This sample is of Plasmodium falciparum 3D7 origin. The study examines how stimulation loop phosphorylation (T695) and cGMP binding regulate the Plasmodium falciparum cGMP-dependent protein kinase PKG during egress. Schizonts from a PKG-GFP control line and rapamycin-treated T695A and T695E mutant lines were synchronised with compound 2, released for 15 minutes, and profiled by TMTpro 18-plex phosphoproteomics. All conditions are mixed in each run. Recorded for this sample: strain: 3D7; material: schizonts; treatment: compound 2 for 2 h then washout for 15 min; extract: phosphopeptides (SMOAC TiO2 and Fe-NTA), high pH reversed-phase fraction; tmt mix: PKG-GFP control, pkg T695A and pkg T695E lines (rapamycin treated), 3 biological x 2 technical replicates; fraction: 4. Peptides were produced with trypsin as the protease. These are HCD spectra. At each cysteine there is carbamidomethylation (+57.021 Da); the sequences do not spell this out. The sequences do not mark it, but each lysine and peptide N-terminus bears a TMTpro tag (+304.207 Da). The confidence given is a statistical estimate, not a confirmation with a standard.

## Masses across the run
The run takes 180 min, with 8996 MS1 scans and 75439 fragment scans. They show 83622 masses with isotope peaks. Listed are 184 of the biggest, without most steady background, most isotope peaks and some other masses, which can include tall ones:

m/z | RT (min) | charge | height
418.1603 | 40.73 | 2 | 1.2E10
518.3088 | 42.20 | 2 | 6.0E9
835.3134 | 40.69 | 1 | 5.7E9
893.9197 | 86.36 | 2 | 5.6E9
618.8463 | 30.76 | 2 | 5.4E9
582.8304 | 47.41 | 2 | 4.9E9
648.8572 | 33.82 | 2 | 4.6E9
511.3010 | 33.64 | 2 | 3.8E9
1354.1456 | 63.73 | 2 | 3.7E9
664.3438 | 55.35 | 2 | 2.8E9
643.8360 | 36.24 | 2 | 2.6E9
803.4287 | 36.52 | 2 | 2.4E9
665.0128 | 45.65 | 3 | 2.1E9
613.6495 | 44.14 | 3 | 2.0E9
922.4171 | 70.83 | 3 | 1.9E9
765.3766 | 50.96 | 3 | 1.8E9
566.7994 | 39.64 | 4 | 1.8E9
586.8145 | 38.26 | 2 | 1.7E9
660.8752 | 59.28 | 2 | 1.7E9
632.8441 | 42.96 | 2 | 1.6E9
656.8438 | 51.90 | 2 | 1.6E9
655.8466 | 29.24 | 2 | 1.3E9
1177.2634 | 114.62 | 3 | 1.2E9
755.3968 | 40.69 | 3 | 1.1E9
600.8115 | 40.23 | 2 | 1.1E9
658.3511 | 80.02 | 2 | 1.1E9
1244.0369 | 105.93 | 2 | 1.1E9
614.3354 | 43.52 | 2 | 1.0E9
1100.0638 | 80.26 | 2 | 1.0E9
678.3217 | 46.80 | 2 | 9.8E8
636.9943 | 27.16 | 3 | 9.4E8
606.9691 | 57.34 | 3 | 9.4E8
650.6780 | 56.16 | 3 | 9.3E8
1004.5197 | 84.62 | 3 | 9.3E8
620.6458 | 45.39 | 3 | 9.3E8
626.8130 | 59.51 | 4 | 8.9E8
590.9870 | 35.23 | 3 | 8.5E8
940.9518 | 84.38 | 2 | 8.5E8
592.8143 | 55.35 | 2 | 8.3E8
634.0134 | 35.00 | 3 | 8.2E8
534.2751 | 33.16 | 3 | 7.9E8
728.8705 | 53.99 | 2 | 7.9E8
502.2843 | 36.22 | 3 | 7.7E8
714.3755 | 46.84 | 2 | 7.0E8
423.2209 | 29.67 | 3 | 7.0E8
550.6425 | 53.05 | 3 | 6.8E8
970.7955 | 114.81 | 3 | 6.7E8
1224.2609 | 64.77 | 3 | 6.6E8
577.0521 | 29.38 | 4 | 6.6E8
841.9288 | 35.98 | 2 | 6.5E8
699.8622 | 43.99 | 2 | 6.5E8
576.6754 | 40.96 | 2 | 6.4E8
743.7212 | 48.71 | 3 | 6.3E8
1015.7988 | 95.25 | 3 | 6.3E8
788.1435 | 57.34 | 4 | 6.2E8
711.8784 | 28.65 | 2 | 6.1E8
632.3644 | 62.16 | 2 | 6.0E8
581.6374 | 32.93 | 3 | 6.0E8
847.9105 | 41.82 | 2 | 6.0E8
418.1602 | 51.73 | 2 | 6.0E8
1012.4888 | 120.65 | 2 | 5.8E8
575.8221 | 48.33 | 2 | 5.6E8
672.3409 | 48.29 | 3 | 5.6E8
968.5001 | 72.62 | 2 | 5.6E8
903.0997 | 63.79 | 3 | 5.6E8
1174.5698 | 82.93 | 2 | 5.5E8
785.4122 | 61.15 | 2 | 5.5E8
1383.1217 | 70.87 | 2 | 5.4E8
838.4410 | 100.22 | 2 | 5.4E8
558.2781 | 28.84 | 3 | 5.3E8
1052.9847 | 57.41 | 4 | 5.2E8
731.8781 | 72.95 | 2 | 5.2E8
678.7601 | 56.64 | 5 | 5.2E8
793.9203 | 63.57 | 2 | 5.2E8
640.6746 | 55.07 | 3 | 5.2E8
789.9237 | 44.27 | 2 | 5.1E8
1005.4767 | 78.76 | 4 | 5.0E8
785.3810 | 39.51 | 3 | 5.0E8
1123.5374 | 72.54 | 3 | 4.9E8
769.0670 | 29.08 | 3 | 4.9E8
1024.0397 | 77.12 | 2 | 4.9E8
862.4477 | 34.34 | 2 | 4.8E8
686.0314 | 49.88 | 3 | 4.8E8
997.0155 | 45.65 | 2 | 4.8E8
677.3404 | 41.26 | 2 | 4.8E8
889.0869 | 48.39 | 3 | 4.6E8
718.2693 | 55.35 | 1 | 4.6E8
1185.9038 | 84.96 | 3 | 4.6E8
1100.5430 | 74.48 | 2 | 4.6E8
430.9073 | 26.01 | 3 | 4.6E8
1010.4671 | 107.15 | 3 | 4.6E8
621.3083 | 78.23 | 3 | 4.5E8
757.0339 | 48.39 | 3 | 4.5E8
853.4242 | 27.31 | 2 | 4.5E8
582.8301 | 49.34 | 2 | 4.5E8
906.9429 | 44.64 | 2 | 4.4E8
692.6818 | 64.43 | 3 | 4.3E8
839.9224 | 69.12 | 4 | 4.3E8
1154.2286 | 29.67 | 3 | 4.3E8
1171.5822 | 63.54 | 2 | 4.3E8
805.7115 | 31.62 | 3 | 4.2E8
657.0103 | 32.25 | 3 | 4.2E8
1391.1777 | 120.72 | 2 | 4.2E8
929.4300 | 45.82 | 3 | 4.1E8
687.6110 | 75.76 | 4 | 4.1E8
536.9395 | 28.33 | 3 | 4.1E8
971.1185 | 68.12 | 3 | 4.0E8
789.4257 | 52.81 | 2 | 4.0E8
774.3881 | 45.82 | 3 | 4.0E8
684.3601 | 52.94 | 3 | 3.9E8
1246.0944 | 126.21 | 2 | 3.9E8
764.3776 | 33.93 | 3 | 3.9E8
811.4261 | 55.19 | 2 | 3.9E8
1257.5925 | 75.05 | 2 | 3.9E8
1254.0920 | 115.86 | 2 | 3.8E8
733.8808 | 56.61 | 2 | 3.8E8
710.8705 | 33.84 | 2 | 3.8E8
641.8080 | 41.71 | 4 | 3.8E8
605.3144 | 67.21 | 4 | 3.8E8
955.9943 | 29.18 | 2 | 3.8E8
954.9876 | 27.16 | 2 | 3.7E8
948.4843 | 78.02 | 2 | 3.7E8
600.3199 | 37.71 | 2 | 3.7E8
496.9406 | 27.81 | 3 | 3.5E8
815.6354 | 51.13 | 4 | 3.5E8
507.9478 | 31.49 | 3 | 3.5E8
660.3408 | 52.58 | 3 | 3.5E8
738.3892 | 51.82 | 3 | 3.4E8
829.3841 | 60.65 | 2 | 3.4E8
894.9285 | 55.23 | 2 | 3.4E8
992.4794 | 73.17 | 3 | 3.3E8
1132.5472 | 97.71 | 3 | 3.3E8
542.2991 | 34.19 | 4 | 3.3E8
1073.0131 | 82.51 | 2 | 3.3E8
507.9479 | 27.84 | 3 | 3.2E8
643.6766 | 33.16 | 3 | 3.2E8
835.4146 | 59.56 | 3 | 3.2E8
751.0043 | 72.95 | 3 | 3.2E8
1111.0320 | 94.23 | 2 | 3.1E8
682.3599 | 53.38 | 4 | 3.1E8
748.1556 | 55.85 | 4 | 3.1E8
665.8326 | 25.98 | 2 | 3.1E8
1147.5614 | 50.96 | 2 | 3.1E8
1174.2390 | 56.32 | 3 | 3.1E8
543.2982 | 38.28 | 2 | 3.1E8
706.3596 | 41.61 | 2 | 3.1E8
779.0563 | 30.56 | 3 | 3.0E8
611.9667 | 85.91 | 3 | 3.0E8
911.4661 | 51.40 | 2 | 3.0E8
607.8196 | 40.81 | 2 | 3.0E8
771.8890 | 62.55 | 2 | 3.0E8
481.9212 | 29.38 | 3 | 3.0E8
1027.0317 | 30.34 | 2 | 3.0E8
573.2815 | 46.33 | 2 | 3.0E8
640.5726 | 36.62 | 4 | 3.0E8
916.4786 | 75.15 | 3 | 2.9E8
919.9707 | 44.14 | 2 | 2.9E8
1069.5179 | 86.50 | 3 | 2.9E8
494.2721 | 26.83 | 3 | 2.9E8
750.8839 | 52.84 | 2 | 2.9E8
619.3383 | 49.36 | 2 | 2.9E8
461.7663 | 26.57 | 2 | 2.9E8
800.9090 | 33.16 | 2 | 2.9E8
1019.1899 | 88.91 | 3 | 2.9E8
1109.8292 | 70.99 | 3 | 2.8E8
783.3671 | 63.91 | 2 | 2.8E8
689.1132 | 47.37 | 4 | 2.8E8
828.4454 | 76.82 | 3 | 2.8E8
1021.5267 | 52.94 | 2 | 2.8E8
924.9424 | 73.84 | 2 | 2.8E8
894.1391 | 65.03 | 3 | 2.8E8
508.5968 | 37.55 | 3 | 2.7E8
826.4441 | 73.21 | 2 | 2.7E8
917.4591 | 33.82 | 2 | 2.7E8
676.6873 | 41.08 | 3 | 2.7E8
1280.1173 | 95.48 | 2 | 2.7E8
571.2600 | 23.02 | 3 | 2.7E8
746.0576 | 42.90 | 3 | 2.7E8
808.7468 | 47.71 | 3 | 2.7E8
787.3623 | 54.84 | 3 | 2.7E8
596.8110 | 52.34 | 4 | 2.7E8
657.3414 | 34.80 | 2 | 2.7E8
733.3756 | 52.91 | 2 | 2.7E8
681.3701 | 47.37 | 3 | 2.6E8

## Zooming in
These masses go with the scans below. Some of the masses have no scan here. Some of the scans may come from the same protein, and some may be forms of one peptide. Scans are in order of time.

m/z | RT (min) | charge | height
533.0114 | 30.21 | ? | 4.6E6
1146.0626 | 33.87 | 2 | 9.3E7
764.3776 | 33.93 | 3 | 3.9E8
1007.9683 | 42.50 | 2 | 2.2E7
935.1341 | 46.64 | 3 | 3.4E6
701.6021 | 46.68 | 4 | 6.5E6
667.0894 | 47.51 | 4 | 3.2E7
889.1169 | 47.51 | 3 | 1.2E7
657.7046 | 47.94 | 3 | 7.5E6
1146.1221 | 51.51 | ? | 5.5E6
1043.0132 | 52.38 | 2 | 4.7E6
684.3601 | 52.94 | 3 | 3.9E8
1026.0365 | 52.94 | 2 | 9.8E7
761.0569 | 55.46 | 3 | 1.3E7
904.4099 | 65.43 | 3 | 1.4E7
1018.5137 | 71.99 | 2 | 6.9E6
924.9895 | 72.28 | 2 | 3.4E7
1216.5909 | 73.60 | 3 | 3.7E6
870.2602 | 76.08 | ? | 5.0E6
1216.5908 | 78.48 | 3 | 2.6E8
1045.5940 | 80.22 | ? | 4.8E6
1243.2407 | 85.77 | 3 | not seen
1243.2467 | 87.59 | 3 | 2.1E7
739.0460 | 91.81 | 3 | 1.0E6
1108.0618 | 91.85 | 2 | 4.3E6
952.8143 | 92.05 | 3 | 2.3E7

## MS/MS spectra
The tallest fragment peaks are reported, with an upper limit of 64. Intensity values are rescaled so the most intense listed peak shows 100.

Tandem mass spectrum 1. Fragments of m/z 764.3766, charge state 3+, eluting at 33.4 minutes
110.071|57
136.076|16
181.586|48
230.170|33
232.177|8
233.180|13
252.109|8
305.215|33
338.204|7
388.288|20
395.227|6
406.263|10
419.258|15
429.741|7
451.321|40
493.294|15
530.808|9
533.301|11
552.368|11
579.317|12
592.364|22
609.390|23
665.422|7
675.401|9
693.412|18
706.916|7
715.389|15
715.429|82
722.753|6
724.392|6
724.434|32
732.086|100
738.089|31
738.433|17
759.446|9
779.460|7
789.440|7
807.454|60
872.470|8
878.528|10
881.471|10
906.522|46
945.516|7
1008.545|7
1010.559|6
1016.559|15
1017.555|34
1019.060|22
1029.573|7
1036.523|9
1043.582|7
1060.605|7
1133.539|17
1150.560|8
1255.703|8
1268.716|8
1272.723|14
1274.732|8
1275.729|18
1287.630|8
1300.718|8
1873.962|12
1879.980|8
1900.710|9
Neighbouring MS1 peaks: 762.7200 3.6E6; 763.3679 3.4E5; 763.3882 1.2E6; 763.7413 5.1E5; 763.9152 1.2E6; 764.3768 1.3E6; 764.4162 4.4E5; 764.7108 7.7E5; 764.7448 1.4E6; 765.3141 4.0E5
Identified fragments: [(451.321, "y1"), (552.368, "y2"), (609.390, "y3"), (738.433, "y4"), (406.263, "b1"), (493.294, "b2"), (592.364, "b3"), (693.412, "b4"), (807.454, "b5"), (906.522, "b6"), (1043.582, "b7"), (579.317, "b8^2"), (1036.523, "y7-H3PO4"), (1150.560, "y8-H3PO4"), (1287.630, "y9-H3PO4"), (675.401, "b4-H2O"), (789.440, "b5-H2O"), (779.460, "a5"), (878.528, "a6"), (110.071, "Imm-H"), (305.215, "whole tag")]
Assignment: TSVTNVHNS[Phospho]NDEGTK [99%]
Protein: Polyadenylate-binding protein-interacting protein 1, putative (PF3D7_1107300, Q8IIS9)

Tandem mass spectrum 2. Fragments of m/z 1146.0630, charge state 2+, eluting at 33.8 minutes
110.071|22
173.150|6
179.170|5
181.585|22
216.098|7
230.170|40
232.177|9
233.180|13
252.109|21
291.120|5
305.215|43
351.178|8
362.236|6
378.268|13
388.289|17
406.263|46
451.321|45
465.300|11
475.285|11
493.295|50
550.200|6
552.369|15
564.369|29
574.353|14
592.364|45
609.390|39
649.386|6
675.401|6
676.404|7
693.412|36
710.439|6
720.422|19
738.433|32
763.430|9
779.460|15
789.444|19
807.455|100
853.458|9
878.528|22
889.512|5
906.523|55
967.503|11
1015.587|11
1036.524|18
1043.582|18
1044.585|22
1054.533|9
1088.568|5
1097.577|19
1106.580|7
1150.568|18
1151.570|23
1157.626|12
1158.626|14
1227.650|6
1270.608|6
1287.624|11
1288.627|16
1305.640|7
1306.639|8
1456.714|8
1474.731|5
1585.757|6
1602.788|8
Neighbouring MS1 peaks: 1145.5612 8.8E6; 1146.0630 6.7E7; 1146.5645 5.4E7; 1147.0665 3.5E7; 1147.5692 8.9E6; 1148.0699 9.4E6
The same neutral mass as scan 1, at another charge and at about the same time. The peaks in common include scan 1's b4, b5, b6, b7, y1, y2, y3 and y4.
Identified fragments: [(451.321, "y1"), (552.369, "y2"), (609.390, "y3"), (738.433, "y4"), (853.458, "y5"), (967.503, "y6"), (406.263, "b1"), (493.295, "b2"), (592.364, "b3"), (693.412, "b4"), (807.455, "b5"), (906.523, "b6"), (1043.582, "b7"), (1157.626, "b8"), (720.422, "y4-H2O"), (1036.524, "y7-H3PO4"), (1150.568, "y8-H3PO4"), (1287.624, "y9-H3PO4"), (475.285, "b2-H2O"), (574.353, "b3-H2O"), (675.401, "b4-H2O"), (789.444, "b5-H2O"), (378.268, "a1"), (465.300, "a2"), (564.369, "a3"), (779.460, "a5"), (878.528, "a6"), (1015.587, "a7"), (216.098, "int TN"), (252.109, "int HN"), (351.178, "int NVH"), (110.071, "Imm-H"), (305.215, "whole tag"), (1044.585, "b7 isotope"), (1151.570, "y8-H3PO4 isotope"), (1158.626, "b8 isotope"), (1288.627, "y9-H3PO4 isotope")]
Assignment: TSVTNVHNS[Phospho]NDEGTK [99%]
Protein: Polyadenylate-binding protein-interacting protein 1, putative (PF3D7_1107300, Q8IIS9)

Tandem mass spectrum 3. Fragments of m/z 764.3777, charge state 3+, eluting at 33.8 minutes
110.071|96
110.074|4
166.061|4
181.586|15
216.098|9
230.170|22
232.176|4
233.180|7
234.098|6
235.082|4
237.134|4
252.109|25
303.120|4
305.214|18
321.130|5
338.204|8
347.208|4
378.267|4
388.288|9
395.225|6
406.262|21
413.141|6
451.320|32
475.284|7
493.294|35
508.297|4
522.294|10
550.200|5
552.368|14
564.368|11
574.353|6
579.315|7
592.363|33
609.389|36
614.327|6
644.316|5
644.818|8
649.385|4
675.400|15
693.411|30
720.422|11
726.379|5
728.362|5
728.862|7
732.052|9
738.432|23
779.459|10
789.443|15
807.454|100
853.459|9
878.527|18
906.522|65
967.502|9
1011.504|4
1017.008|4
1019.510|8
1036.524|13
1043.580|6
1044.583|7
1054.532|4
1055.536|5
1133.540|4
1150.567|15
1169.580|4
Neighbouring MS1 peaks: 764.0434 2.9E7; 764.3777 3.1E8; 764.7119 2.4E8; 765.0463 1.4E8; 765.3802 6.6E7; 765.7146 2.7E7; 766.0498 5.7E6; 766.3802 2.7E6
The same neutral mass as scan 2, in a different charge state and at about the same time. The peaks in common include scan 2's b6, b7, y1, y2, y3, y4, y5 and y6.
Identified fragments: [(451.320, "y1"), (552.368, "y2"), (609.389, "y3"), (738.432, "y4"), (853.459, "y5"), (967.502, "y6"), (406.262, "b1"), (493.294, "b2"), (592.363, "b3"), (693.411, "b4"), (807.454, "b5"), (906.522, "b6"), (1043.580, "b7"), (522.294, "b7^2"), (579.315, "b8^2"), (720.422, "y4-H2O"), (1036.524, "y7-H3PO4"), (1150.567, "y8-H3PO4"), (644.316, "y9-H3PO4^2"), (475.284, "b2-H2O"), (574.353, "b3-H2O"), (675.400, "b4-H2O"), (789.443, "b5-H2O"), (728.362, "b11-H3PO4^2"), (378.267, "a1"), (564.368, "a3"), (779.459, "a5"), (878.527, "a6"), (216.098, "int TN"), (237.134, "int VH"), (252.109, "int HN"), (110.071, "Imm-H"), (305.214, "whole tag"), (728.862, "b11-H3PO4^2 isotope"), (1044.583, "b7 isotope")]
Assignment: TSVTNVHNS[Phospho]NDEGTK [99%]
Protein: Polyadenylate-binding protein-interacting protein 1, putative (PF3D7_1107300, Q8IIS9)

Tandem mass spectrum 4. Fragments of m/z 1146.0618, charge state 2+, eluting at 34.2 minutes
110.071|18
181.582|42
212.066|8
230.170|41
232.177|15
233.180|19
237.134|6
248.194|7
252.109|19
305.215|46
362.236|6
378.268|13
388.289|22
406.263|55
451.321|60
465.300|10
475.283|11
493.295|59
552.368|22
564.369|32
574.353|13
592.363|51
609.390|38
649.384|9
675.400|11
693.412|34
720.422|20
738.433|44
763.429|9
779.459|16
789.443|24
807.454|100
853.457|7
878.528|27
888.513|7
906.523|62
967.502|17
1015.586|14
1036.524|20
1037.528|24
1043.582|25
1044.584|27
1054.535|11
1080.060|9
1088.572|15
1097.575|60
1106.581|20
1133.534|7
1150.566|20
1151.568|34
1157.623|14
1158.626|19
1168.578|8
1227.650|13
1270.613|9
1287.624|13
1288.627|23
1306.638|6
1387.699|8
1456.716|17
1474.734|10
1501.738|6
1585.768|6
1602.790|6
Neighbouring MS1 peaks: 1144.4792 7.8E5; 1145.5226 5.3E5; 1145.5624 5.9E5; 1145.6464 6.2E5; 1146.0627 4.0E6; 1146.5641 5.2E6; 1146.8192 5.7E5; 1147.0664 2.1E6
Same neutral mass as scan 1, at another charge. The peaks in common include scan 1's b4, b5, b6, b7, y1, y2, y3 and y4.
Identified fragments: [(451.321, "y1"), (552.368, "y2"), (609.390, "y3"), (738.433, "y4"), (853.457, "y5"), (967.502, "y6"), (406.263, "b1"), (493.295, "b2"), (592.363, "b3"), (693.412, "b4"), (807.454, "b5"), (906.523, "b6"), (1043.582, "b7"), (1157.623, "b8"), (720.422, "y4-H2O"), (1036.524, "y7-H3PO4"), (1150.566, "y8-H3PO4"), (1287.624, "y9-H3PO4"), (475.283, "b2-H2O"), (574.353, "b3-H2O"), (675.400, "b4-H2O"), (789.443, "b5-H2O"), (888.513, "b6-H2O"), (378.268, "a1"), (465.300, "a2"), (564.369, "a3"), (779.459, "a5"), (878.528, "a6"), (1015.586, "a7"), (237.134, "int VH"), (252.109, "int HN"), (110.071, "Imm-H"), (305.215, "whole tag"), (1037.528, "y7-H3PO4 isotope"), (1044.584, "b7 isotope"), (1158.626, "b8 isotope")]
Assignment: TSVTNVHNS[Phospho]NDEGTK [99%]
Protein: Polyadenylate-binding protein-interacting protein 1, putative (PF3D7_1107300, Q8IIS9)

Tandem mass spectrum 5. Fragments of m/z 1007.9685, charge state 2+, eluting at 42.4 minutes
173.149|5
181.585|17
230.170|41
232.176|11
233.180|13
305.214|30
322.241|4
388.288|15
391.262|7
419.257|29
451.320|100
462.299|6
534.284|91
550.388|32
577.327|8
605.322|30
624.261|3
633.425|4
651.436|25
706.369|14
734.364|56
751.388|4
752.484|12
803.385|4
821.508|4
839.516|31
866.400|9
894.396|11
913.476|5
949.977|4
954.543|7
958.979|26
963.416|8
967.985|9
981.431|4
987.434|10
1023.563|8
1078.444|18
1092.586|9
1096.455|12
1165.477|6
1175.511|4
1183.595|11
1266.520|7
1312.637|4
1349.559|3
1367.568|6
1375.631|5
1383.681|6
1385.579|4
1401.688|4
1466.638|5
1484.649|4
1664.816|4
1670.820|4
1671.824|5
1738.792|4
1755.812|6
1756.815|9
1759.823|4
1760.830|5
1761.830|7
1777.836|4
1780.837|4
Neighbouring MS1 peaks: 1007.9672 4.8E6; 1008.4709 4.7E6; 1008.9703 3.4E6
Identified fragments: [(451.320, "y1"), (550.388, "y2"), (651.436, "y3"), (752.484, "y4"), (839.516, "y5"), (954.543, "y6"), (419.257, "b1"), (534.284, "b2"), (605.322, "b3"), (734.364, "b4"), (894.396, "b5"), (633.425, "y3-H2O"), (821.508, "y5-H2O"), (1023.563, "y7-H3PO4"), (1183.595, "y8-H3PO4"), (1312.637, "y9-H3PO4"), (1383.681, "y10-H3PO4"), (963.416, "b6-H3PO4"), (1078.444, "b7-H3PO4"), (1165.477, "b8-H3PO4"), (1266.520, "b9-H3PO4"), (1367.568, "b10-H3PO4"), (1466.638, "b11-H3PO4"), (391.262, "a1"), (577.327, "a3"), (706.369, "a4"), (866.400, "a5"), (958.979, "p-H3PO4^2"), (305.214, "whole tag")]
Assignment: NDAECS[Phospho]DSTTVK [95%]
Protein: Polyadenylate-binding protein-interacting protein 1, putative (PF3D7_1107300, Q8IIS9)

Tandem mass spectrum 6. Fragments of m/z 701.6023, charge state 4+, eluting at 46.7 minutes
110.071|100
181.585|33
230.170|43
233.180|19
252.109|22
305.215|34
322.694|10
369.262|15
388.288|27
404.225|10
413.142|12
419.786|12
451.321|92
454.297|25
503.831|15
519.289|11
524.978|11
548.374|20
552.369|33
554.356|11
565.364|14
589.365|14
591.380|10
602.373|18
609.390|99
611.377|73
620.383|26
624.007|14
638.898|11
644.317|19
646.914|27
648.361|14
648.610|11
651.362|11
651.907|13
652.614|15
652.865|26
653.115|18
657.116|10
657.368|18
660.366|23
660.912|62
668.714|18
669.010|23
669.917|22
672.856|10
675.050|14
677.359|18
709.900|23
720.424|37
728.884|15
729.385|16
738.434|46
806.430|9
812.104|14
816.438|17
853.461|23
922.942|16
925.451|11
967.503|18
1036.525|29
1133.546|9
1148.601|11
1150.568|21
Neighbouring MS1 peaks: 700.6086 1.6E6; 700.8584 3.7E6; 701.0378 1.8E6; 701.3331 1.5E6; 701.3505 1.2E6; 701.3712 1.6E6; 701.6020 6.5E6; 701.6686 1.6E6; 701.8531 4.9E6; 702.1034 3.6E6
Compared with scan 2, this peptide measures about 512.27 Da heavier. Shared peaks include that scan's y1, y2, y3, y4, y5 and y6.
Identified fragments: [(451.321, "y1"), (552.369, "y2"), (609.390, "y3"), (738.434, "y4"), (853.461, "y5"), (967.503, "y6"), (369.262, "b1^2"), (419.786, "b2^2"), (660.366, "b6^2"), (709.900, "b7^2"), (519.289, "b8^3"), (591.380, "y3-H2O"), (720.424, "y4-H2O"), (1036.525, "y7-H3PO4"), (1150.568, "y8-H3PO4"), (644.317, "y9-H3PO4^2"), (454.297, "b3-H3PO4^2"), (503.831, "b4-H3PO4^2"), (554.356, "b5-H3PO4^2"), (611.377, "b6-H3PO4^2"), (651.362, "b6-H2O^2"), (660.912, "b7-H3PO4^2"), (252.109, "int HN"), (110.071, "Imm-H"), (305.215, "whole tag")]
Assignment: KTS[Phospho]VTNVHNS[Phospho]NDEGTK [95%]
Protein: Polyadenylate-binding protein-interacting protein 1, putative (PF3D7_1107300, Q8IIS9)

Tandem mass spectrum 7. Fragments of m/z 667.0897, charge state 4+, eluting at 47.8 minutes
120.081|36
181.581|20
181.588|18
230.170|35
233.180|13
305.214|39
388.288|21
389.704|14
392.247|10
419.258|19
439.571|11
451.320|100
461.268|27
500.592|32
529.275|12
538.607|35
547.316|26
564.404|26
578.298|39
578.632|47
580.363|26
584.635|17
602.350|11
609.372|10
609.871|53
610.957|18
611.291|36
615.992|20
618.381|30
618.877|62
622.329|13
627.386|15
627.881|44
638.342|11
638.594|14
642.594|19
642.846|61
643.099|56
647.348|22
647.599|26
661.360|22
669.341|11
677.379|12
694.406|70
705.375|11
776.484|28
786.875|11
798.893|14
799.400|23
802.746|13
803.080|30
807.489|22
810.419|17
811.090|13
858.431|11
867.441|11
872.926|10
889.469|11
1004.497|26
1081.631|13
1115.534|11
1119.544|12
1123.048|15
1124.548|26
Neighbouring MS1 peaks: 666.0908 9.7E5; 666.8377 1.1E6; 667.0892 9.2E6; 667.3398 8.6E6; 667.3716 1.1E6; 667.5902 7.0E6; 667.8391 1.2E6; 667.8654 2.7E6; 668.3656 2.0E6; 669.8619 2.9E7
Identified fragments: [(451.320, "y1"), (580.363, "y2"), (694.406, "y3"), (807.489, "y4"), (419.258, "b1"), (547.316, "b2"), (661.360, "b3"), (889.469, "b5"), (1004.497, "b6"), (439.571, "b8^3"), (677.379, "y3-NH3"), (1115.534, "y15-NH3^2"), (642.594, "p-H3PO4^4"), (120.081, "Imm-F"), (305.214, "whole tag")]
Assignment: NQNVEDRRNS[Phospho]NFINEK [99%]
Protein: Polyadenylate-binding protein-interacting protein 1, putative (PF3D7_1107300, Q8IIS9)

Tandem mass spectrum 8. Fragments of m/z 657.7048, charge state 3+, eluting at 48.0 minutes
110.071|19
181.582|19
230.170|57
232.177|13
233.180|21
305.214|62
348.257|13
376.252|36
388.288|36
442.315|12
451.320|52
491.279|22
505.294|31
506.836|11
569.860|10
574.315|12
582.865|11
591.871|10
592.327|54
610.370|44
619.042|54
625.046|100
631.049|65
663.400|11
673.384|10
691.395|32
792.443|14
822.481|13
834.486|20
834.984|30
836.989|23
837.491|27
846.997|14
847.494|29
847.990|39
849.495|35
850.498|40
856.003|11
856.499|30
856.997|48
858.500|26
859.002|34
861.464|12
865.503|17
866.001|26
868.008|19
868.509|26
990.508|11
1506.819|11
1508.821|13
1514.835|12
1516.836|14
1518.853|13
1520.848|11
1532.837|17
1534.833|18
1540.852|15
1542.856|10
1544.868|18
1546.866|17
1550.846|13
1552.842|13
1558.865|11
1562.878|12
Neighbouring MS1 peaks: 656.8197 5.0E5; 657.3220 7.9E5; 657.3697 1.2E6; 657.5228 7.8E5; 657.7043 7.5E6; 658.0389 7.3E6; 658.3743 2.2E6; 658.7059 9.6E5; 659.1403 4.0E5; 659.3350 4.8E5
Identified fragments: [(451.320, "y1"), (442.315, "y2^2"), (506.836, "y3^2"), (376.252, "b1"), (505.294, "b2"), (592.327, "b3"), (691.395, "b4"), (792.443, "b5"), (591.871, "y5-H3PO4^2"), (574.315, "b3-H2O"), (673.384, "b4-H2O"), (861.464, "b6-H3PO4"), (990.508, "b7-H3PO4"), (348.257, "a1"), (663.400, "a4"), (625.046, "p-H3PO4^3"), (305.214, "whole tag")]
Assignment: AESVTS[Phospho]EKK [95%]
Protein: Polyadenylate-binding protein-interacting protein 1, putative (PF3D7_1107300, Q8IIS9)

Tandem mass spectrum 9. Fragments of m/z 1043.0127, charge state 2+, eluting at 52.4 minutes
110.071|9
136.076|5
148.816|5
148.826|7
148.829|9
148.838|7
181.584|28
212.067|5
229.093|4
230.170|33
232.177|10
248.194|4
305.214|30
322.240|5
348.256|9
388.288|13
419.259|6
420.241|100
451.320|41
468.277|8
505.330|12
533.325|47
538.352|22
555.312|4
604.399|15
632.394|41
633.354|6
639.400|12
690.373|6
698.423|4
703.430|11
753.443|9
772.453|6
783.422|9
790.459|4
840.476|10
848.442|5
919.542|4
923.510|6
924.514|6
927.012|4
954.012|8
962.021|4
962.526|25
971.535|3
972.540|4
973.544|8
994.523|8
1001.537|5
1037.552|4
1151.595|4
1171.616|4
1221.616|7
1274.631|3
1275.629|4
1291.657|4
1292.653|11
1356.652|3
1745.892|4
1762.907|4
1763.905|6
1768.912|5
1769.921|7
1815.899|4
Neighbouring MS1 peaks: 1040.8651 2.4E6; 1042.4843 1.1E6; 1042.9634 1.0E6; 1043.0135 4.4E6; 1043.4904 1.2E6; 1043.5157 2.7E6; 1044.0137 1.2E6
Identified fragments: [(451.320, "y1"), (538.352, "y2"), (639.400, "y3"), (753.443, "y4"), (840.476, "y5"), (420.241, "b1"), (533.325, "b2"), (632.394, "b3"), (703.430, "b4"), (923.510, "y6-CH4SO"), (1037.552, "y7-CH4SO"), (1151.595, "y8-CH4SO"), (772.453, "b5-H3PO4"), (505.330, "a2"), (604.399, "a3"), (229.093, "int NN"), (305.214, "whole tag"), (924.514, "y6-CH4SO isotope")]
Assignment: DIVAS[Phospho]NNM[Oxidation]SNTSK [90%]; or DIVASNNM[Oxidation]S[Phospho]NTSK [10%]
Protein: Polyadenylate-binding protein-interacting protein 1, putative (PF3D7_1107300, Q8IIS9)

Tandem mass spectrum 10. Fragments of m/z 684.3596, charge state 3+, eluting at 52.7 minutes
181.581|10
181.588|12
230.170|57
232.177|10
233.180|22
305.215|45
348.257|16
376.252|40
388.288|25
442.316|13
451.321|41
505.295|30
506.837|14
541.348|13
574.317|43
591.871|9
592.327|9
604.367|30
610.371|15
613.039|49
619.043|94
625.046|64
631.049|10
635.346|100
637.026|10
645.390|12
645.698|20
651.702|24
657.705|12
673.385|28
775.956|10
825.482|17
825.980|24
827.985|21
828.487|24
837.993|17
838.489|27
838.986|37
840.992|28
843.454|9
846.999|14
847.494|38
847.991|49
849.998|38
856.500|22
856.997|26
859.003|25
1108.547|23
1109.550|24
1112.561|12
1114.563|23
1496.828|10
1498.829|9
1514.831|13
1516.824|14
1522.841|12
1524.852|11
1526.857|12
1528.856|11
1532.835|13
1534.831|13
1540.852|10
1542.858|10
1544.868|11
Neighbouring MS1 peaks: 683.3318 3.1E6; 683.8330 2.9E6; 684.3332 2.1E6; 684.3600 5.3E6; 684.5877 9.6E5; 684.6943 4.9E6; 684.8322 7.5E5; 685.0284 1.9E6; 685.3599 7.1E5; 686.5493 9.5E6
Relative to scan 8, this peptide measures about 79.96 Da heavier. Recurring here: that scan's b1, b2, y1, y2^2 and y3^2.
Identified fragments: [(451.321, "y1"), (442.316, "y2^2"), (506.837, "y3^2"), (376.252, "b1"), (505.295, "b2"), (541.348, "y4-H3PO4^2"), (591.871, "y5-H3PO4^2"), (574.317, "b3-H3PO4"), (673.385, "b4-H3PO4"), (348.257, "a1"), (651.702, "p-H3PO4^3"), (305.215, "whole tag")]
Assignment: AES[Phospho]VTS[Phospho]EKK [90%]; or AESVT[Phospho]S[Phospho]EKK [10%]
Protein: Polyadenylate-binding protein-interacting protein 1, putative (PF3D7_1107300, Q8IIS9)

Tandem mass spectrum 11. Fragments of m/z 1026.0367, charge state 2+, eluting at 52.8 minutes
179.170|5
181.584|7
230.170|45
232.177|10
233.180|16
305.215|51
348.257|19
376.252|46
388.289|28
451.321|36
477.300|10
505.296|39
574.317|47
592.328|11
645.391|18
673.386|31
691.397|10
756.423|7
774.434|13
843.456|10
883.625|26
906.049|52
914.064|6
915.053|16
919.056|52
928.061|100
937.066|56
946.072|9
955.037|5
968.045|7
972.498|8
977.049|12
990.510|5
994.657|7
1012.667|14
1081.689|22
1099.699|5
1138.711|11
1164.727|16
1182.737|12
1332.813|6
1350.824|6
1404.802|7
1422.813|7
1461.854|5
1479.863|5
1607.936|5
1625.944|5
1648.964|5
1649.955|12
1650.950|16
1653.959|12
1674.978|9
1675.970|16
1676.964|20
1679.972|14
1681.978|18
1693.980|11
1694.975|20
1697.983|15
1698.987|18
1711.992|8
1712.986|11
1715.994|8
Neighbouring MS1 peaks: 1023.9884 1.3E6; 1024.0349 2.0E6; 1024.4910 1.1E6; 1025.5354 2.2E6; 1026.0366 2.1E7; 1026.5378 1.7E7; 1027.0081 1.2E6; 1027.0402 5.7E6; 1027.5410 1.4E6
The same neutral mass as scan 10, in a different charge state and at about the same time. A modification may sit on another residue here, which would move the fragments between the two sites. Recurring here: that scan's b1, b2 and y1.
Identified fragments: [(451.321, "y1"), (883.625, "y2"), (1012.667, "y3"), (376.252, "b1"), (505.296, "b2"), (592.328, "b3"), (691.397, "b4"), (994.657, "y3-H2O"), (1081.689, "y4-H3PO4"), (574.317, "b3-H2O"), (673.386, "b4-H2O"), (774.434, "b5-H3PO4"), (348.257, "a1"), (477.300, "a2"), (977.049, "p-H3PO4^2"), (305.215, "whole tag")]
Assignment: AESVT[Phospho]S[Phospho]EKK [80%]; or AES[Phospho]VTS[Phospho]EKK [20%]
Protein: Polyadenylate-binding protein-interacting protein 1, putative (PF3D7_1107300, Q8IIS9)

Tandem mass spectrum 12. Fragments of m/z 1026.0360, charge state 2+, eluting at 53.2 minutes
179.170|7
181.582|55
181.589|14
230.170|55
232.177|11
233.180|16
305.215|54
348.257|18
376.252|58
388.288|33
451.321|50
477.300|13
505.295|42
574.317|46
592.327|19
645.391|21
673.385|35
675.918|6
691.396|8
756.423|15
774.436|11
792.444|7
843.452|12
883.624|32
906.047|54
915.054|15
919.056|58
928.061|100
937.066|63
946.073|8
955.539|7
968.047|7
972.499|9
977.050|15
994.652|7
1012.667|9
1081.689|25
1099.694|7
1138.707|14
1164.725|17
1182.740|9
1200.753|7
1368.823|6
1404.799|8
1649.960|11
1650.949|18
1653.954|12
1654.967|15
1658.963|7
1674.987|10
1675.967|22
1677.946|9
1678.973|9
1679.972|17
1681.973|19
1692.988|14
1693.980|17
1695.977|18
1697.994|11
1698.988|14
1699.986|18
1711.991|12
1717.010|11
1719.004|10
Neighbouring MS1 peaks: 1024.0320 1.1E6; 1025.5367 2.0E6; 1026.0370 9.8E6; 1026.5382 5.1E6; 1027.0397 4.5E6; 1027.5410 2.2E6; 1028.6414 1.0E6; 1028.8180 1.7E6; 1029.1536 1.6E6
Same neutral mass as scan 10, in a different charge state. A modification may sit on another residue here, which would move the fragments between the two sites. Shared peaks include scan 10's b1, b2 and y1.
Identified fragments: [(451.321, "y1"), (883.624, "y2"), (1012.667, "y3"), (376.252, "b1"), (505.295, "b2"), (592.327, "b3"), (691.396, "b4"), (994.652, "y3-H2O"), (1081.689, "y4-H3PO4"), (574.317, "b3-H2O"), (673.385, "b4-H2O"), (774.436, "b5-H3PO4"), (348.257, "a1"), (477.300, "a2"), (977.050, "p-H3PO4^2"), (305.215, "whole tag")]
Assignment: AESVT[Phospho]S[Phospho]EKK [80%]; or AES[Phospho]VTS[Phospho]EKK [15%]
Protein: Polyadenylate-binding protein-interacting protein 1, putative (PF3D7_1107300, Q8IIS9)

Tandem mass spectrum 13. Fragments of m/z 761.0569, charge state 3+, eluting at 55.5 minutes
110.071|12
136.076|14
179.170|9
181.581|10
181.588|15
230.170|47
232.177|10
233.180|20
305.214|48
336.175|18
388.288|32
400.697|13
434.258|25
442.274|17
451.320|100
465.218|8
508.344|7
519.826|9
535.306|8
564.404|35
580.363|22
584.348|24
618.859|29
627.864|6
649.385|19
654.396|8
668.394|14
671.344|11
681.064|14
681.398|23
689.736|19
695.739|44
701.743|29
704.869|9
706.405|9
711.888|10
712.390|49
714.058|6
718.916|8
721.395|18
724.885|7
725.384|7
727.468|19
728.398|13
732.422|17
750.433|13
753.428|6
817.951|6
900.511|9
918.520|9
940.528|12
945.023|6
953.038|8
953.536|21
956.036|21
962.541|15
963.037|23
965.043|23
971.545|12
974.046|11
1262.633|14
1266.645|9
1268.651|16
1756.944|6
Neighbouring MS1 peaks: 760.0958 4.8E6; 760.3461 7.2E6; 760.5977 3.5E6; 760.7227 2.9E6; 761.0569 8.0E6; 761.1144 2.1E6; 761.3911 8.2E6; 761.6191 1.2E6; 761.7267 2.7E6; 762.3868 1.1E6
Identified fragments: [(451.320, "y1"), (580.363, "y2"), (434.258, "b1"), (535.306, "b2"), (519.826, "b4^2"), (584.348, "b5^2"), (649.385, "y3-H3PO4"), (750.433, "y4-H3PO4"), (618.859, "b6-H3PO4^2"), (668.394, "b7-H3PO4^2"), (718.916, "b8-H3PO4^2"), (728.398, "p-H3PO4^3"), (305.214, "whole tag")]
Assignment: ETKAES[Phospho]VTS[Phospho]EK [98%]
Protein: Polyadenylate-binding protein-interacting protein 1, putative (PF3D7_1107300, Q8IIS9)

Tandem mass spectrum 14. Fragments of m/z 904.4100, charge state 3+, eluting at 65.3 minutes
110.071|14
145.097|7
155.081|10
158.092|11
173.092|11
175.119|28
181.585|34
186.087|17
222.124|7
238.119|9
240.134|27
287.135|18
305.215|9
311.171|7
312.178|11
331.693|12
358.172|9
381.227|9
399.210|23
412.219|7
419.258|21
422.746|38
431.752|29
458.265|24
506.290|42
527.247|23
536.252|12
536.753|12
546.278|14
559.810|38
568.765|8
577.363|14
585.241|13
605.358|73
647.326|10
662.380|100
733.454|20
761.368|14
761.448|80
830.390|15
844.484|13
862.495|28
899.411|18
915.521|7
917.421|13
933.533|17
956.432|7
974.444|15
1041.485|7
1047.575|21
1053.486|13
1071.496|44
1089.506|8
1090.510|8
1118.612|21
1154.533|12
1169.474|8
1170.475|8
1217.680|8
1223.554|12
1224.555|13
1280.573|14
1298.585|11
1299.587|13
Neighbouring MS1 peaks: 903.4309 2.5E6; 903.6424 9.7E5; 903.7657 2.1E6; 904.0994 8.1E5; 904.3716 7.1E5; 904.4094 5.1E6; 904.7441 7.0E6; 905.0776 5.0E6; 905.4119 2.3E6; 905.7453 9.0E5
Identified fragments: [(175.119, "y1"), (312.178, "y2"), (399.210, "y3"), (546.278, "y4"), (647.326, "y5"), (761.368, "y6"), (1169.474, "y10"), (585.241, "y10^2"), (419.258, "b1"), (506.290, "b2"), (605.358, "b3"), (662.380, "b4"), (761.448, "b5"), (862.495, "b6"), (933.533, "b7"), (1047.575, "b8"), (1118.612, "b9"), (1217.680, "b10"), (158.092, "y1-NH3"), (830.390, "y7-H3PO4"), (917.421, "y8-H3PO4"), (974.444, "y9-H3PO4"), (1071.496, "y10-H3PO4"), (536.252, "y10-H3PO4^2"), (844.484, "b6-H2O"), (915.521, "b7-H2O"), (577.363, "a3"), (733.454, "a5"), (145.097, "int TA-CO"), (155.081, "int PG"), (173.092, "int TA"), (186.087, "int AN"), (287.135, "int TAN"), (358.172, "int TANA"), (110.071, "Imm-H"), (305.215, "whole tag"), (536.753, "y10-H3PO4^2 isotope"), (1170.475, "y10 isotope")]
Assignment: NSVGVTANAVGST[Phospho]PGSS[Phospho]NTFSHR [80%]; or NSVGVTANAVGS[Phospho]TPGSS[Phospho]NTFSHR [10%]
Protein: Polyadenylate-binding protein-interacting protein 1, putative (PF3D7_1107300, Q8IIS9)

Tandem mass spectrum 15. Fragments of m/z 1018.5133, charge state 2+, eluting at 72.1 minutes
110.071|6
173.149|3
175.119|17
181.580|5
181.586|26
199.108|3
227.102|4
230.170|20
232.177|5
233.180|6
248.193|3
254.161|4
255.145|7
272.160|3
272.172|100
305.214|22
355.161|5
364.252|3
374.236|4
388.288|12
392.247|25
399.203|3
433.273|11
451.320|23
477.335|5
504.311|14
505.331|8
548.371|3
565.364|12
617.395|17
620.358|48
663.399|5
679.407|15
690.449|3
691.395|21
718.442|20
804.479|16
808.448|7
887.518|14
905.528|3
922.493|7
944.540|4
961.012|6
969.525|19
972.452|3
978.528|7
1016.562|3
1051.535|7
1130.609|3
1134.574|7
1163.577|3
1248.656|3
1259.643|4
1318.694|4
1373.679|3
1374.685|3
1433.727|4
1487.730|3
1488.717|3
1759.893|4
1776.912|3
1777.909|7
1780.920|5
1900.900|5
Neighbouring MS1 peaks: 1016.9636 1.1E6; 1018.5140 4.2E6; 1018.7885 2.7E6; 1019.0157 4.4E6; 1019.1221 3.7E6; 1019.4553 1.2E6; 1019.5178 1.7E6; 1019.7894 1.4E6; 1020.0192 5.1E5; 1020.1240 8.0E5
Identified fragments: [(451.320, "y1"), (565.364, "y2"), (679.407, "y3"), (808.448, "y4"), (922.493, "y5"), (1051.535, "y6"), (392.247, "b1"), (505.331, "b2"), (620.358, "b3"), (691.395, "b4"), (804.479, "b5"), (1134.574, "y7-H3PO4"), (1318.694, "y9-H3PO4"), (1433.727, "y10-H3PO4"), (887.518, "b6-H3PO4"), (1016.562, "b7-H3PO4"), (1130.609, "b8-H3PO4"), (1259.643, "b9-H3PO4"), (1373.679, "b10-H3PO4"), (1487.730, "b11-H3PO4"), (364.252, "a1"), (477.335, "a2"), (663.399, "a4"), (969.525, "p-H3PO4^2"), (305.214, "whole tag"), (1374.685, "b10-H3PO4 isotope")]
Assignment: SIDALT[Phospho]ENENNK [99%]
Protein: Polyadenylate-binding protein-interacting protein 1, putative (PF3D7_1107300, Q8IIS9)

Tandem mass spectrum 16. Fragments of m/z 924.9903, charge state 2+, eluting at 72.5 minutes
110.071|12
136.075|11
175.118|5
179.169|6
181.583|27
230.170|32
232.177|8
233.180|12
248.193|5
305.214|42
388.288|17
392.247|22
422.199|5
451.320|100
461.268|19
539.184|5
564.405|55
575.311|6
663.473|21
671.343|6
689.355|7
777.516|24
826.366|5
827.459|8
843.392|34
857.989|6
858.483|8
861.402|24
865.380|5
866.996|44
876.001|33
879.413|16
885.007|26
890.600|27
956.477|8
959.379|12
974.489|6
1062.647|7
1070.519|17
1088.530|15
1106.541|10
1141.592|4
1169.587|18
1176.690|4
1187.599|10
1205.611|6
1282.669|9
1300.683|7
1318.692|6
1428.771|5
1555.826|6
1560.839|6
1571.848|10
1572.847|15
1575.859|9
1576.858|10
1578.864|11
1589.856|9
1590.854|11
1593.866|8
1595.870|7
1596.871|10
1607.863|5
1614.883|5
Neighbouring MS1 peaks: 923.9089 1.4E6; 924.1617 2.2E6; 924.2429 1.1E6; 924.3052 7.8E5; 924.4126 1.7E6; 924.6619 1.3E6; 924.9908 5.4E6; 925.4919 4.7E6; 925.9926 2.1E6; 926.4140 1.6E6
Identified fragments: [(451.320, "y1"), (564.405, "y2"), (663.473, "y3"), (777.516, "y4"), (890.600, "y5"), (1062.647, "y7"), (1176.690, "y8"), (392.247, "b1"), (959.379, "b6"), (461.268, "b2-H3PO4"), (575.311, "b3-H3PO4"), (689.355, "b4-H3PO4"), (861.402, "b6-H3PO4"), (974.489, "b7-H3PO4"), (1088.530, "b8-H3PO4"), (1187.599, "b9-H3PO4"), (1300.683, "b10-H3PO4"), (876.001, "p-H3PO4^2"), (305.214, "whole tag")]
Assignment: SS[Phospho]NNGDINVIK [98%]
Protein: Polyadenylate-binding protein-interacting protein 1, putative (PF3D7_1107300, Q8IIS9)

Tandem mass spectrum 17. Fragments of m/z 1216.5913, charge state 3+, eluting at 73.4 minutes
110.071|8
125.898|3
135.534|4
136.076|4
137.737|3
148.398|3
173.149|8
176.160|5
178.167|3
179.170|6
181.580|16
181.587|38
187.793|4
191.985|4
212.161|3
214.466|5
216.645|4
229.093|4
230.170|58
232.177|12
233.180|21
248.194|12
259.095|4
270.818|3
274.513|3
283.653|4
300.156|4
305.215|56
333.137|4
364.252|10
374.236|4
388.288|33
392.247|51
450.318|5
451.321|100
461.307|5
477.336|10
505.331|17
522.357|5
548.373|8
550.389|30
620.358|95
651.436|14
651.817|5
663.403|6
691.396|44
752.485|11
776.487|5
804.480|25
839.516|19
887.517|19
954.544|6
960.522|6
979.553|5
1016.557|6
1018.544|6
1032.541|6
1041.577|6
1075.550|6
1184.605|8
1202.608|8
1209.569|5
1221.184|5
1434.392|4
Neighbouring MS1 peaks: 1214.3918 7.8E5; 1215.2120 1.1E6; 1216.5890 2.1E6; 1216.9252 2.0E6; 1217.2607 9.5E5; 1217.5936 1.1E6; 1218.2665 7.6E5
Against scan 15, this peptide measures about 1611.74 Da heavier. The peaks in common include that scan's b1, b2, b3, b4, b5 and y1.
Identified fragments: [(451.321, "y1"), (550.389, "y2"), (651.436, "y3"), (752.485, "y4"), (839.516, "y5"), (954.544, "y6"), (1041.577, "y7"), (392.247, "b1"), (505.331, "b2"), (620.358, "b3"), (691.396, "b4"), (804.480, "b5"), (887.517, "b6-H3PO4"), (1016.557, "b7-H3PO4"), (960.522, "b12-H3PO4^2"), (364.252, "a1"), (477.336, "a2"), (663.403, "a4"), (776.487, "a5"), (229.093, "int NN"), (300.156, "int IDA"), (305.215, "whole tag")]
Assignment: SIDALT[Phospho]ENENNKNDAECSDSTTVK [98%]
Protein: Polyadenylate-binding protein-interacting protein 1, putative (PF3D7_1107300, Q8IIS9)

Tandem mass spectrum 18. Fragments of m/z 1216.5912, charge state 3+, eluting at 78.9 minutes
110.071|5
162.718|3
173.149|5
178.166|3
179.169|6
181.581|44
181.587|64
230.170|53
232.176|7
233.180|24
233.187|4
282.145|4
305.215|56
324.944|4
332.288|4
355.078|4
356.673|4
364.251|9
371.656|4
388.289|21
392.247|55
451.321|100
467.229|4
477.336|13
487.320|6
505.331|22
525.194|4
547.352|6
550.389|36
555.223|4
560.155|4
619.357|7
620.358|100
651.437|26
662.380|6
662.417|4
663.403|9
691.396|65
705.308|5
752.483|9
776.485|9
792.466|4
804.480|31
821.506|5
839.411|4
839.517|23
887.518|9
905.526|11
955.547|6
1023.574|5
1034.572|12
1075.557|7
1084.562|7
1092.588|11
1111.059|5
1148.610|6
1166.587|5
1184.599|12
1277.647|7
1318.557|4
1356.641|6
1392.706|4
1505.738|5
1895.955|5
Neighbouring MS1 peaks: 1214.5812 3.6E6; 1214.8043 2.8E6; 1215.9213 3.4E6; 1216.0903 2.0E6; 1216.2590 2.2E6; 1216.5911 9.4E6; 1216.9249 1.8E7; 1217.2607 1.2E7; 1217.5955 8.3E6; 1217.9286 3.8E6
Same precursor as scan 17, but 6 min later. A modification may sit on another residue here, which would move the fragments between the two sites. Shared peaks include scan 17's b3, b4, b5, y1, y2, y3, y4 and y5.
Identified fragments: [(451.321, "y1"), (550.389, "y2"), (651.437, "y3"), (752.483, "y4"), (839.517, "y5"), (392.247, "b1"), (505.331, "b2"), (620.358, "b3"), (691.396, "b4"), (804.480, "b5"), (905.526, "b6"), (1034.572, "b7"), (1148.610, "b8"), (1277.647, "b9"), (1505.738, "b11"), (821.506, "y5-H2O"), (1023.574, "y7-H3PO4"), (487.320, "b2-H2O"), (887.518, "b6-H2O"), (1075.557, "b14-NH3^2"), (1111.059, "b15-NH3^2"), (364.251, "a1"), (477.336, "a2"), (663.403, "a4"), (776.485, "a5"), (547.352, "int NK"), (662.380, "int KND"), (305.215, "whole tag")]
Assignment: SIDALTENENNKNDAECS[Phospho]DSTTVK [95%]
Protein: Polyadenylate-binding protein-interacting protein 1, putative (PF3D7_1107300, Q8IIS9)

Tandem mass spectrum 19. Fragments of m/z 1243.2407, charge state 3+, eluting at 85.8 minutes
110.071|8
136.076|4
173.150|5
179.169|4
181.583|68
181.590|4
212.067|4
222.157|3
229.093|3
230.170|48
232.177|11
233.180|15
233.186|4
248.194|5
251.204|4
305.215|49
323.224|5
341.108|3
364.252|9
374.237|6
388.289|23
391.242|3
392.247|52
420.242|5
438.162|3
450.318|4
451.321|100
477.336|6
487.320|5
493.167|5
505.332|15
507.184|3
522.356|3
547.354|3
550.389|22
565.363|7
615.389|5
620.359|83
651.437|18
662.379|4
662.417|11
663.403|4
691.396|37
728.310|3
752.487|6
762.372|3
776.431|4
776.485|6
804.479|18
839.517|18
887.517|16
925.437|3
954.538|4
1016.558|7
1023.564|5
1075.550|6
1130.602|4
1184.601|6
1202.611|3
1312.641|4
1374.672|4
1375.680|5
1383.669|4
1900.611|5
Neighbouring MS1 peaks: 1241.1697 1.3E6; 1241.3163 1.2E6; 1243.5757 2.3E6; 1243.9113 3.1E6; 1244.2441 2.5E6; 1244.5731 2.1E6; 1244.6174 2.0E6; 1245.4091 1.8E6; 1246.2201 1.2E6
Against scan 17, this peptide measures about 79.95 Da heavier. Shared peaks include scan 17's b4, b5, y1, y2, y3, y4, y5 and y6.
Identified fragments: [(451.321, "y1"), (550.389, "y2"), (651.437, "y3"), (752.487, "y4"), (839.517, "y5"), (954.538, "y6"), (392.247, "b1"), (505.332, "b2"), (620.359, "b3"), (691.396, "b4"), (804.479, "b5"), (1023.564, "y7-H3PO4"), (1312.641, "y9-H3PO4"), (1383.669, "y10-H3PO4"), (487.320, "b2-H2O"), (887.517, "b6-H3PO4"), (1016.558, "b7-H3PO4"), (1130.602, "b8-H3PO4"), (364.252, "a1"), (477.336, "a2"), (663.403, "a4"), (776.485, "a5"), (229.093, "int NN"), (547.354, "int NK"), (662.379, "int KND"), (305.215, "whole tag")]
Assignment: SIDALT[Phospho]ENENNKNDAECS[Phospho]DSTTVK [99%]
Protein: Polyadenylate-binding protein-interacting protein 1, putative (PF3D7_1107300, Q8IIS9)

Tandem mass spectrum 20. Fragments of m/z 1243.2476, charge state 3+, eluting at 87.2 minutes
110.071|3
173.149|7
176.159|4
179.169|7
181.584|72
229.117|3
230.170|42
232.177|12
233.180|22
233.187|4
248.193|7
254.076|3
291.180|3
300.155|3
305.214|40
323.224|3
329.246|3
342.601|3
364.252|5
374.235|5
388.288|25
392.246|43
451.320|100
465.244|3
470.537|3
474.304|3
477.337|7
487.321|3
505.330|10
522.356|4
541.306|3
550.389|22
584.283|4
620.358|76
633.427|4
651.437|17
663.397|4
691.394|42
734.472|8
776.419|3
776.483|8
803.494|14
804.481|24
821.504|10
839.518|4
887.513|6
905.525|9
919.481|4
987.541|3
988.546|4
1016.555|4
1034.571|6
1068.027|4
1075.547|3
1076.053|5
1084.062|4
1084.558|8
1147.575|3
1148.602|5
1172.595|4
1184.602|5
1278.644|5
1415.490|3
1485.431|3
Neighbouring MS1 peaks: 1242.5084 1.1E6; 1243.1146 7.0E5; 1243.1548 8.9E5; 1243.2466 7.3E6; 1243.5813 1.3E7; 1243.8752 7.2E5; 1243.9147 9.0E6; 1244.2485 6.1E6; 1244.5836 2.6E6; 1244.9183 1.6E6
Same precursor as scan 19. A modification may sit on another residue here, which would move the fragments between the two sites. Shared peaks include that scan's b1, b2, b3, b4, b5, y1, y2 and y3.
Identified fragments: [(451.320, "y1"), (550.389, "y2"), (651.437, "y3"), (919.481, "y5"), (392.246, "b1"), (505.330, "b2"), (620.358, "b3"), (691.394, "b4"), (804.481, "b5"), (905.525, "b6"), (1034.571, "b7"), (1148.602, "b8"), (1084.062, "b14^2"), (633.427, "y3-H2O"), (734.472, "y4-H3PO4"), (821.504, "y5-H3PO4"), (487.321, "b2-H2O"), (887.513, "b6-H2O"), (1016.555, "b7-H2O"), (1075.547, "b14-NH3^2"), (364.252, "a1"), (477.337, "a2"), (663.397, "a4"), (776.483, "a5"), (229.117, "int ID"), (300.155, "int IDA"), (776.419, "int NKND"), (305.214, "whole tag"), (1076.053, "b14-NH3^2 isotope"), (1084.558, "b14^2 isotope")]
Assignment: SIDALTENENNKNDAECS[Phospho]DST[Phospho]TVK [65%]; or SIDALTENENNKNDAECS[Phospho]DS[Phospho]TTVK [30%]
Protein: Polyadenylate-binding protein-interacting protein 1, putative (PF3D7_1107300, Q8IIS9)

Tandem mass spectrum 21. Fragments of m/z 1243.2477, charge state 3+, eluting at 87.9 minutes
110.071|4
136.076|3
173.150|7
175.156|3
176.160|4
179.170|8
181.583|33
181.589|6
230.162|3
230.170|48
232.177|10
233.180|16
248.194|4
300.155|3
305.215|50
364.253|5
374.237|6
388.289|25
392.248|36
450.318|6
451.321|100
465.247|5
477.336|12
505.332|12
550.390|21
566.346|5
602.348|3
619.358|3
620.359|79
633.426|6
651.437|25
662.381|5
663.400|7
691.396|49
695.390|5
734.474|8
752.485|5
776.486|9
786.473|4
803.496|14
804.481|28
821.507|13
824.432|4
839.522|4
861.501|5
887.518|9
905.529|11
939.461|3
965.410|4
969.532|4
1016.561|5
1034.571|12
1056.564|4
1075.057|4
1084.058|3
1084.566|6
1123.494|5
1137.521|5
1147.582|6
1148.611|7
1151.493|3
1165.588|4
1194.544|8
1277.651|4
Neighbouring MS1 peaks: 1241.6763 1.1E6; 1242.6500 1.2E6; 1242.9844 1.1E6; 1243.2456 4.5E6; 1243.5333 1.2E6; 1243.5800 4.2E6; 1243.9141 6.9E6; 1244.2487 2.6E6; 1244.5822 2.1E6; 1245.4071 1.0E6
The same precursor as scan 19, but 2 min later. A modification may sit on another residue here, which would move the fragments between the two sites. Recurring here: scan 19's b2, b3, b4, b5, y1, y2, y3 and y4.
Identified fragments: [(451.321, "y1"), (550.390, "y2"), (651.437, "y3"), (752.485, "y4"), (392.248, "b1"), (505.332, "b2"), (620.359, "b3"), (691.396, "b4"), (804.481, "b5"), (905.529, "b6"), (1034.571, "b7"), (1148.611, "b8"), (1277.651, "b9"), (969.532, "b12^2"), (1084.058, "b14^2"), (633.426, "y3-H2O"), (734.474, "y4-H2O"), (821.507, "y5-H3PO4"), (602.348, "b3-H2O"), (786.473, "b5-H2O"), (887.518, "b6-H2O"), (1016.561, "b7-H2O"), (1075.057, "b14-H2O^2"), (364.253, "a1"), (477.336, "a2"), (663.400, "a4"), (776.486, "a5"), (300.155, "int IDA"), (662.381, "int KND"), (305.215, "whole tag"), (1084.566, "b14^2 isotope")]
Assignment: SIDALTENENNKNDAECS[Phospho]DS[Phospho]TTVK [90%]; or SIDALTENENNKNDAECS[Phospho]DST[Phospho]TVK [10%]
Protein: Polyadenylate-binding protein-interacting protein 1, putative (PF3D7_1107300, Q8IIS9)

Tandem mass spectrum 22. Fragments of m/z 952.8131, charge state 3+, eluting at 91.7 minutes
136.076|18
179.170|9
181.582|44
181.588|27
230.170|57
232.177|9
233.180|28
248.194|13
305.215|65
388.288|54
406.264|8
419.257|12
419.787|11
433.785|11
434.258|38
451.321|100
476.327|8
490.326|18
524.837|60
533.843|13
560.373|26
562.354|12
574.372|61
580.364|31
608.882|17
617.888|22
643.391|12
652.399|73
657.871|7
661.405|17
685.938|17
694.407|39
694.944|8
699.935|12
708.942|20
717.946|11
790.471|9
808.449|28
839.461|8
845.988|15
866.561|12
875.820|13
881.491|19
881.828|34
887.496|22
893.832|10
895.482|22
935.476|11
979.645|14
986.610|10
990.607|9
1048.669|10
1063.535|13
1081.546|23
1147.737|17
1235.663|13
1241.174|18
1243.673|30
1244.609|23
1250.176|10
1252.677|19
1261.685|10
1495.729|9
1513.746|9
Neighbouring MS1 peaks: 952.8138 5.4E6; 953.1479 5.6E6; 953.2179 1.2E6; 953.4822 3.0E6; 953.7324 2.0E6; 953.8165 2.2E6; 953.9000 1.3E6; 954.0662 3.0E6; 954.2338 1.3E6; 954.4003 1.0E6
Identified fragments: [(451.321, "y1"), (580.364, "y2"), (694.407, "y3"), (808.449, "y4"), (895.482, "y5"), (1081.546, "y7"), (1244.609, "y8"), (434.258, "b1"), (866.561, "b2"), (433.785, "b2^2"), (979.645, "b3"), (490.326, "b3^2"), (562.354, "y2-H2O"), (935.476, "y6-NH3"), (1063.535, "y7-H2O"), (1513.746, "y11-H3PO4"), (1048.669, "b4-H3PO4"), (524.837, "b4-H3PO4^2"), (1147.737, "b5-H3PO4"), (574.372, "b5-H3PO4^2"), (617.888, "b6-H3PO4^2"), (657.871, "b6-H2O^2"), (839.461, "b9-H3PO4^2"), (406.264, "a1"), (136.076, "Imm-Y"), (305.215, "whole tag")]
Assignment: EKLS[Phospho]VSS[Phospho]IYEGSNNEK [40%]; or EKLS[Phospho]VS[Phospho]SIYEGSNNEK [35%]; or EKLS[Phospho]VSSIY[Phospho]EGSNNEK [15%]
Protein: Polyadenylate-binding protein-interacting protein 1, putative (PF3D7_1107300, Q8IIS9)

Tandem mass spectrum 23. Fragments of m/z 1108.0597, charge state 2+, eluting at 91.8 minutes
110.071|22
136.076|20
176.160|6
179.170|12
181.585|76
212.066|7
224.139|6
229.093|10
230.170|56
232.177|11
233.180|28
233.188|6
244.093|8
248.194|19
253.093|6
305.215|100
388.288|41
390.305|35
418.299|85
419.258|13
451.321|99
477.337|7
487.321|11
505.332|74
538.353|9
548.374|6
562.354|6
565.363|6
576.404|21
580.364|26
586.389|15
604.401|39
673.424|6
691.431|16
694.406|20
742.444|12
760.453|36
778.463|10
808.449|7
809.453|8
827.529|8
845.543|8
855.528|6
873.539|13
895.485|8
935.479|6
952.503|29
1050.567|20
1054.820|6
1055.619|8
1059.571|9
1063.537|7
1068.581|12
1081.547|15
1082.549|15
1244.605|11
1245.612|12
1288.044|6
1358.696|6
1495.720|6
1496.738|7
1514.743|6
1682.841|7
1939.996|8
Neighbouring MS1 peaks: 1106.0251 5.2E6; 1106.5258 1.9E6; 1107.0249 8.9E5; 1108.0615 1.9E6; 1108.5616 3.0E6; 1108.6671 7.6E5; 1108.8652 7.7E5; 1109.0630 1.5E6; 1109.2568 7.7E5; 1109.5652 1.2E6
Identified fragments: [(451.321, "y1"), (580.364, "y2"), (694.406, "y3"), (808.449, "y4"), (895.485, "y5"), (952.503, "y6"), (1081.547, "y7"), (1244.605, "y8"), (418.299, "b1"), (505.332, "b2"), (604.401, "b3"), (691.431, "b4"), (562.354, "y2-H2O"), (935.479, "y6-NH3"), (1063.537, "y7-H2O"), (487.321, "b2-H2O"), (586.389, "b3-H2O"), (673.424, "b4-H2O"), (760.453, "b5-H3PO4"), (873.539, "b6-H3PO4"), (1245.612, "b8-H2O"), (390.305, "a1"), (477.337, "a2"), (576.404, "a3"), (229.093, "int NN"), (244.093, "int NE"), (136.076, "Imm-Y"), (305.215, "whole tag"), (1082.549, "y7 isotope")]
Assignment: LSVSS[Phospho]IYEGSNNEK [98%]
Protein: Polyadenylate-binding protein-interacting protein 1, putative (PF3D7_1107300, Q8IIS9)

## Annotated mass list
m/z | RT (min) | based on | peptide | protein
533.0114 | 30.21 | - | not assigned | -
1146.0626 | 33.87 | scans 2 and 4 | TSVTNVHNS[Phospho]NDEGTK | Polyadenylate-binding protein-interacting protein 1, putative (Q8IIS9)
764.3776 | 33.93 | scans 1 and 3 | TSVTNVHNS[Phospho]NDEGTK | Polyadenylate-binding protein-interacting protein 1, putative (Q8IIS9)
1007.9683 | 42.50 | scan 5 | NDAECS[Phospho]DSTTVK | Polyadenylate-binding protein-interacting protein 1, putative (Q8IIS9)
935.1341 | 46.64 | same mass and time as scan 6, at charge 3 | KTS[Phospho]VTNVHNS[Phospho]NDEGTK | Polyadenylate-binding protein-interacting protein 1, putative (Q8IIS9)
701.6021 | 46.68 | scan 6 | KTS[Phospho]VTNVHNS[Phospho]NDEGTK | Polyadenylate-binding protein-interacting protein 1, putative (Q8IIS9)
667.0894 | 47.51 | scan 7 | NQNVEDRRNS[Phospho]NFINEK | Polyadenylate-binding protein-interacting protein 1, putative (Q8IIS9)
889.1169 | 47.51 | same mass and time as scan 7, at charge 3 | NQNVEDRRNS[Phospho]NFINEK | Polyadenylate-binding protein-interacting protein 1, putative (Q8IIS9)
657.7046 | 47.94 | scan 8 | AESVTS[Phospho]EKK | Polyadenylate-binding protein-interacting protein 1, putative (Q8IIS9)
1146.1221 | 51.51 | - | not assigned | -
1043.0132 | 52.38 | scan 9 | DIVAS[Phospho]NNM[Oxidation]SNTSK (site uncertain) | Polyadenylate-binding protein-interacting protein 1, putative (Q8IIS9)
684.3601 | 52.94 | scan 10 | AES[Phospho]VTS[Phospho]EKK (site uncertain) | Polyadenylate-binding protein-interacting protein 1, putative (Q8IIS9)
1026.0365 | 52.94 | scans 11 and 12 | AESVT[Phospho]S[Phospho]EKK (site uncertain) | Polyadenylate-binding protein-interacting protein 1, putative (Q8IIS9)
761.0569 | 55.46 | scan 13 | ETKAES[Phospho]VTS[Phospho]EK | Polyadenylate-binding protein-interacting protein 1, putative (Q8IIS9)
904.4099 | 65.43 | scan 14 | NSVGVTANAVGST[Phospho]PGSS[Phospho]NTFSHR (site uncertain) | Polyadenylate-binding protein-interacting protein 1, putative (Q8IIS9)
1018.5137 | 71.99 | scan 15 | SIDALT[Phospho]ENENNK | Polyadenylate-binding protein-interacting protein 1, putative (Q8IIS9)
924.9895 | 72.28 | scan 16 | SS[Phospho]NNGDINVIK | Polyadenylate-binding protein-interacting protein 1, putative (Q8IIS9)
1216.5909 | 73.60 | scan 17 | SIDALT[Phospho]ENENNKNDAECSDSTTVK | Polyadenylate-binding protein-interacting protein 1, putative (Q8IIS9)
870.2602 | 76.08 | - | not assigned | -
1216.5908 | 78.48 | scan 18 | SIDALTENENNKNDAECS[Phospho]DSTTVK | Polyadenylate-binding protein-interacting protein 1, putative (Q8IIS9)
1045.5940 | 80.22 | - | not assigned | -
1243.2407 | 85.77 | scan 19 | SIDALT[Phospho]ENENNKNDAECS[Phospho]DSTTVK | Polyadenylate-binding protein-interacting protein 1, putative (Q8IIS9)
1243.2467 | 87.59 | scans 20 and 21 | SIDALTENENNKNDAECS[Phospho]DS[Phospho]TTVK (site uncertain) | Polyadenylate-binding protein-interacting protein 1, putative (Q8IIS9)
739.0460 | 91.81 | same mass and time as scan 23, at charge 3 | LSVSS[Phospho]IYEGSNNEK | Polyadenylate-binding protein-interacting protein 1, putative (Q8IIS9)
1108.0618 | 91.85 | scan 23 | LSVSS[Phospho]IYEGSNNEK | Polyadenylate-binding protein-interacting protein 1, putative (Q8IIS9)
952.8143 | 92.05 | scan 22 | EKLS[Phospho]VSS[Phospho]IYEGSNNEK (site uncertain) | Polyadenylate-binding protein-interacting protein 1, putative (Q8IIS9)

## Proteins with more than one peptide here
- Scans 1, 2, 3, 4, 5, 6, 7, 8, 9, 10, 11, 12, 13, 14, 15, 16, 17, 18, 19, 20, 21, 22 and 23: 13 peptides of Polyadenylate-binding protein-interacting protein 1, putative (PF3D7_1107300, Q8IIS9). These scans cover residues 1424-1455, 1599-1621, 1650-1665, 1698-1721, 1756-1779 and 1874-1885 of its 3334 residues.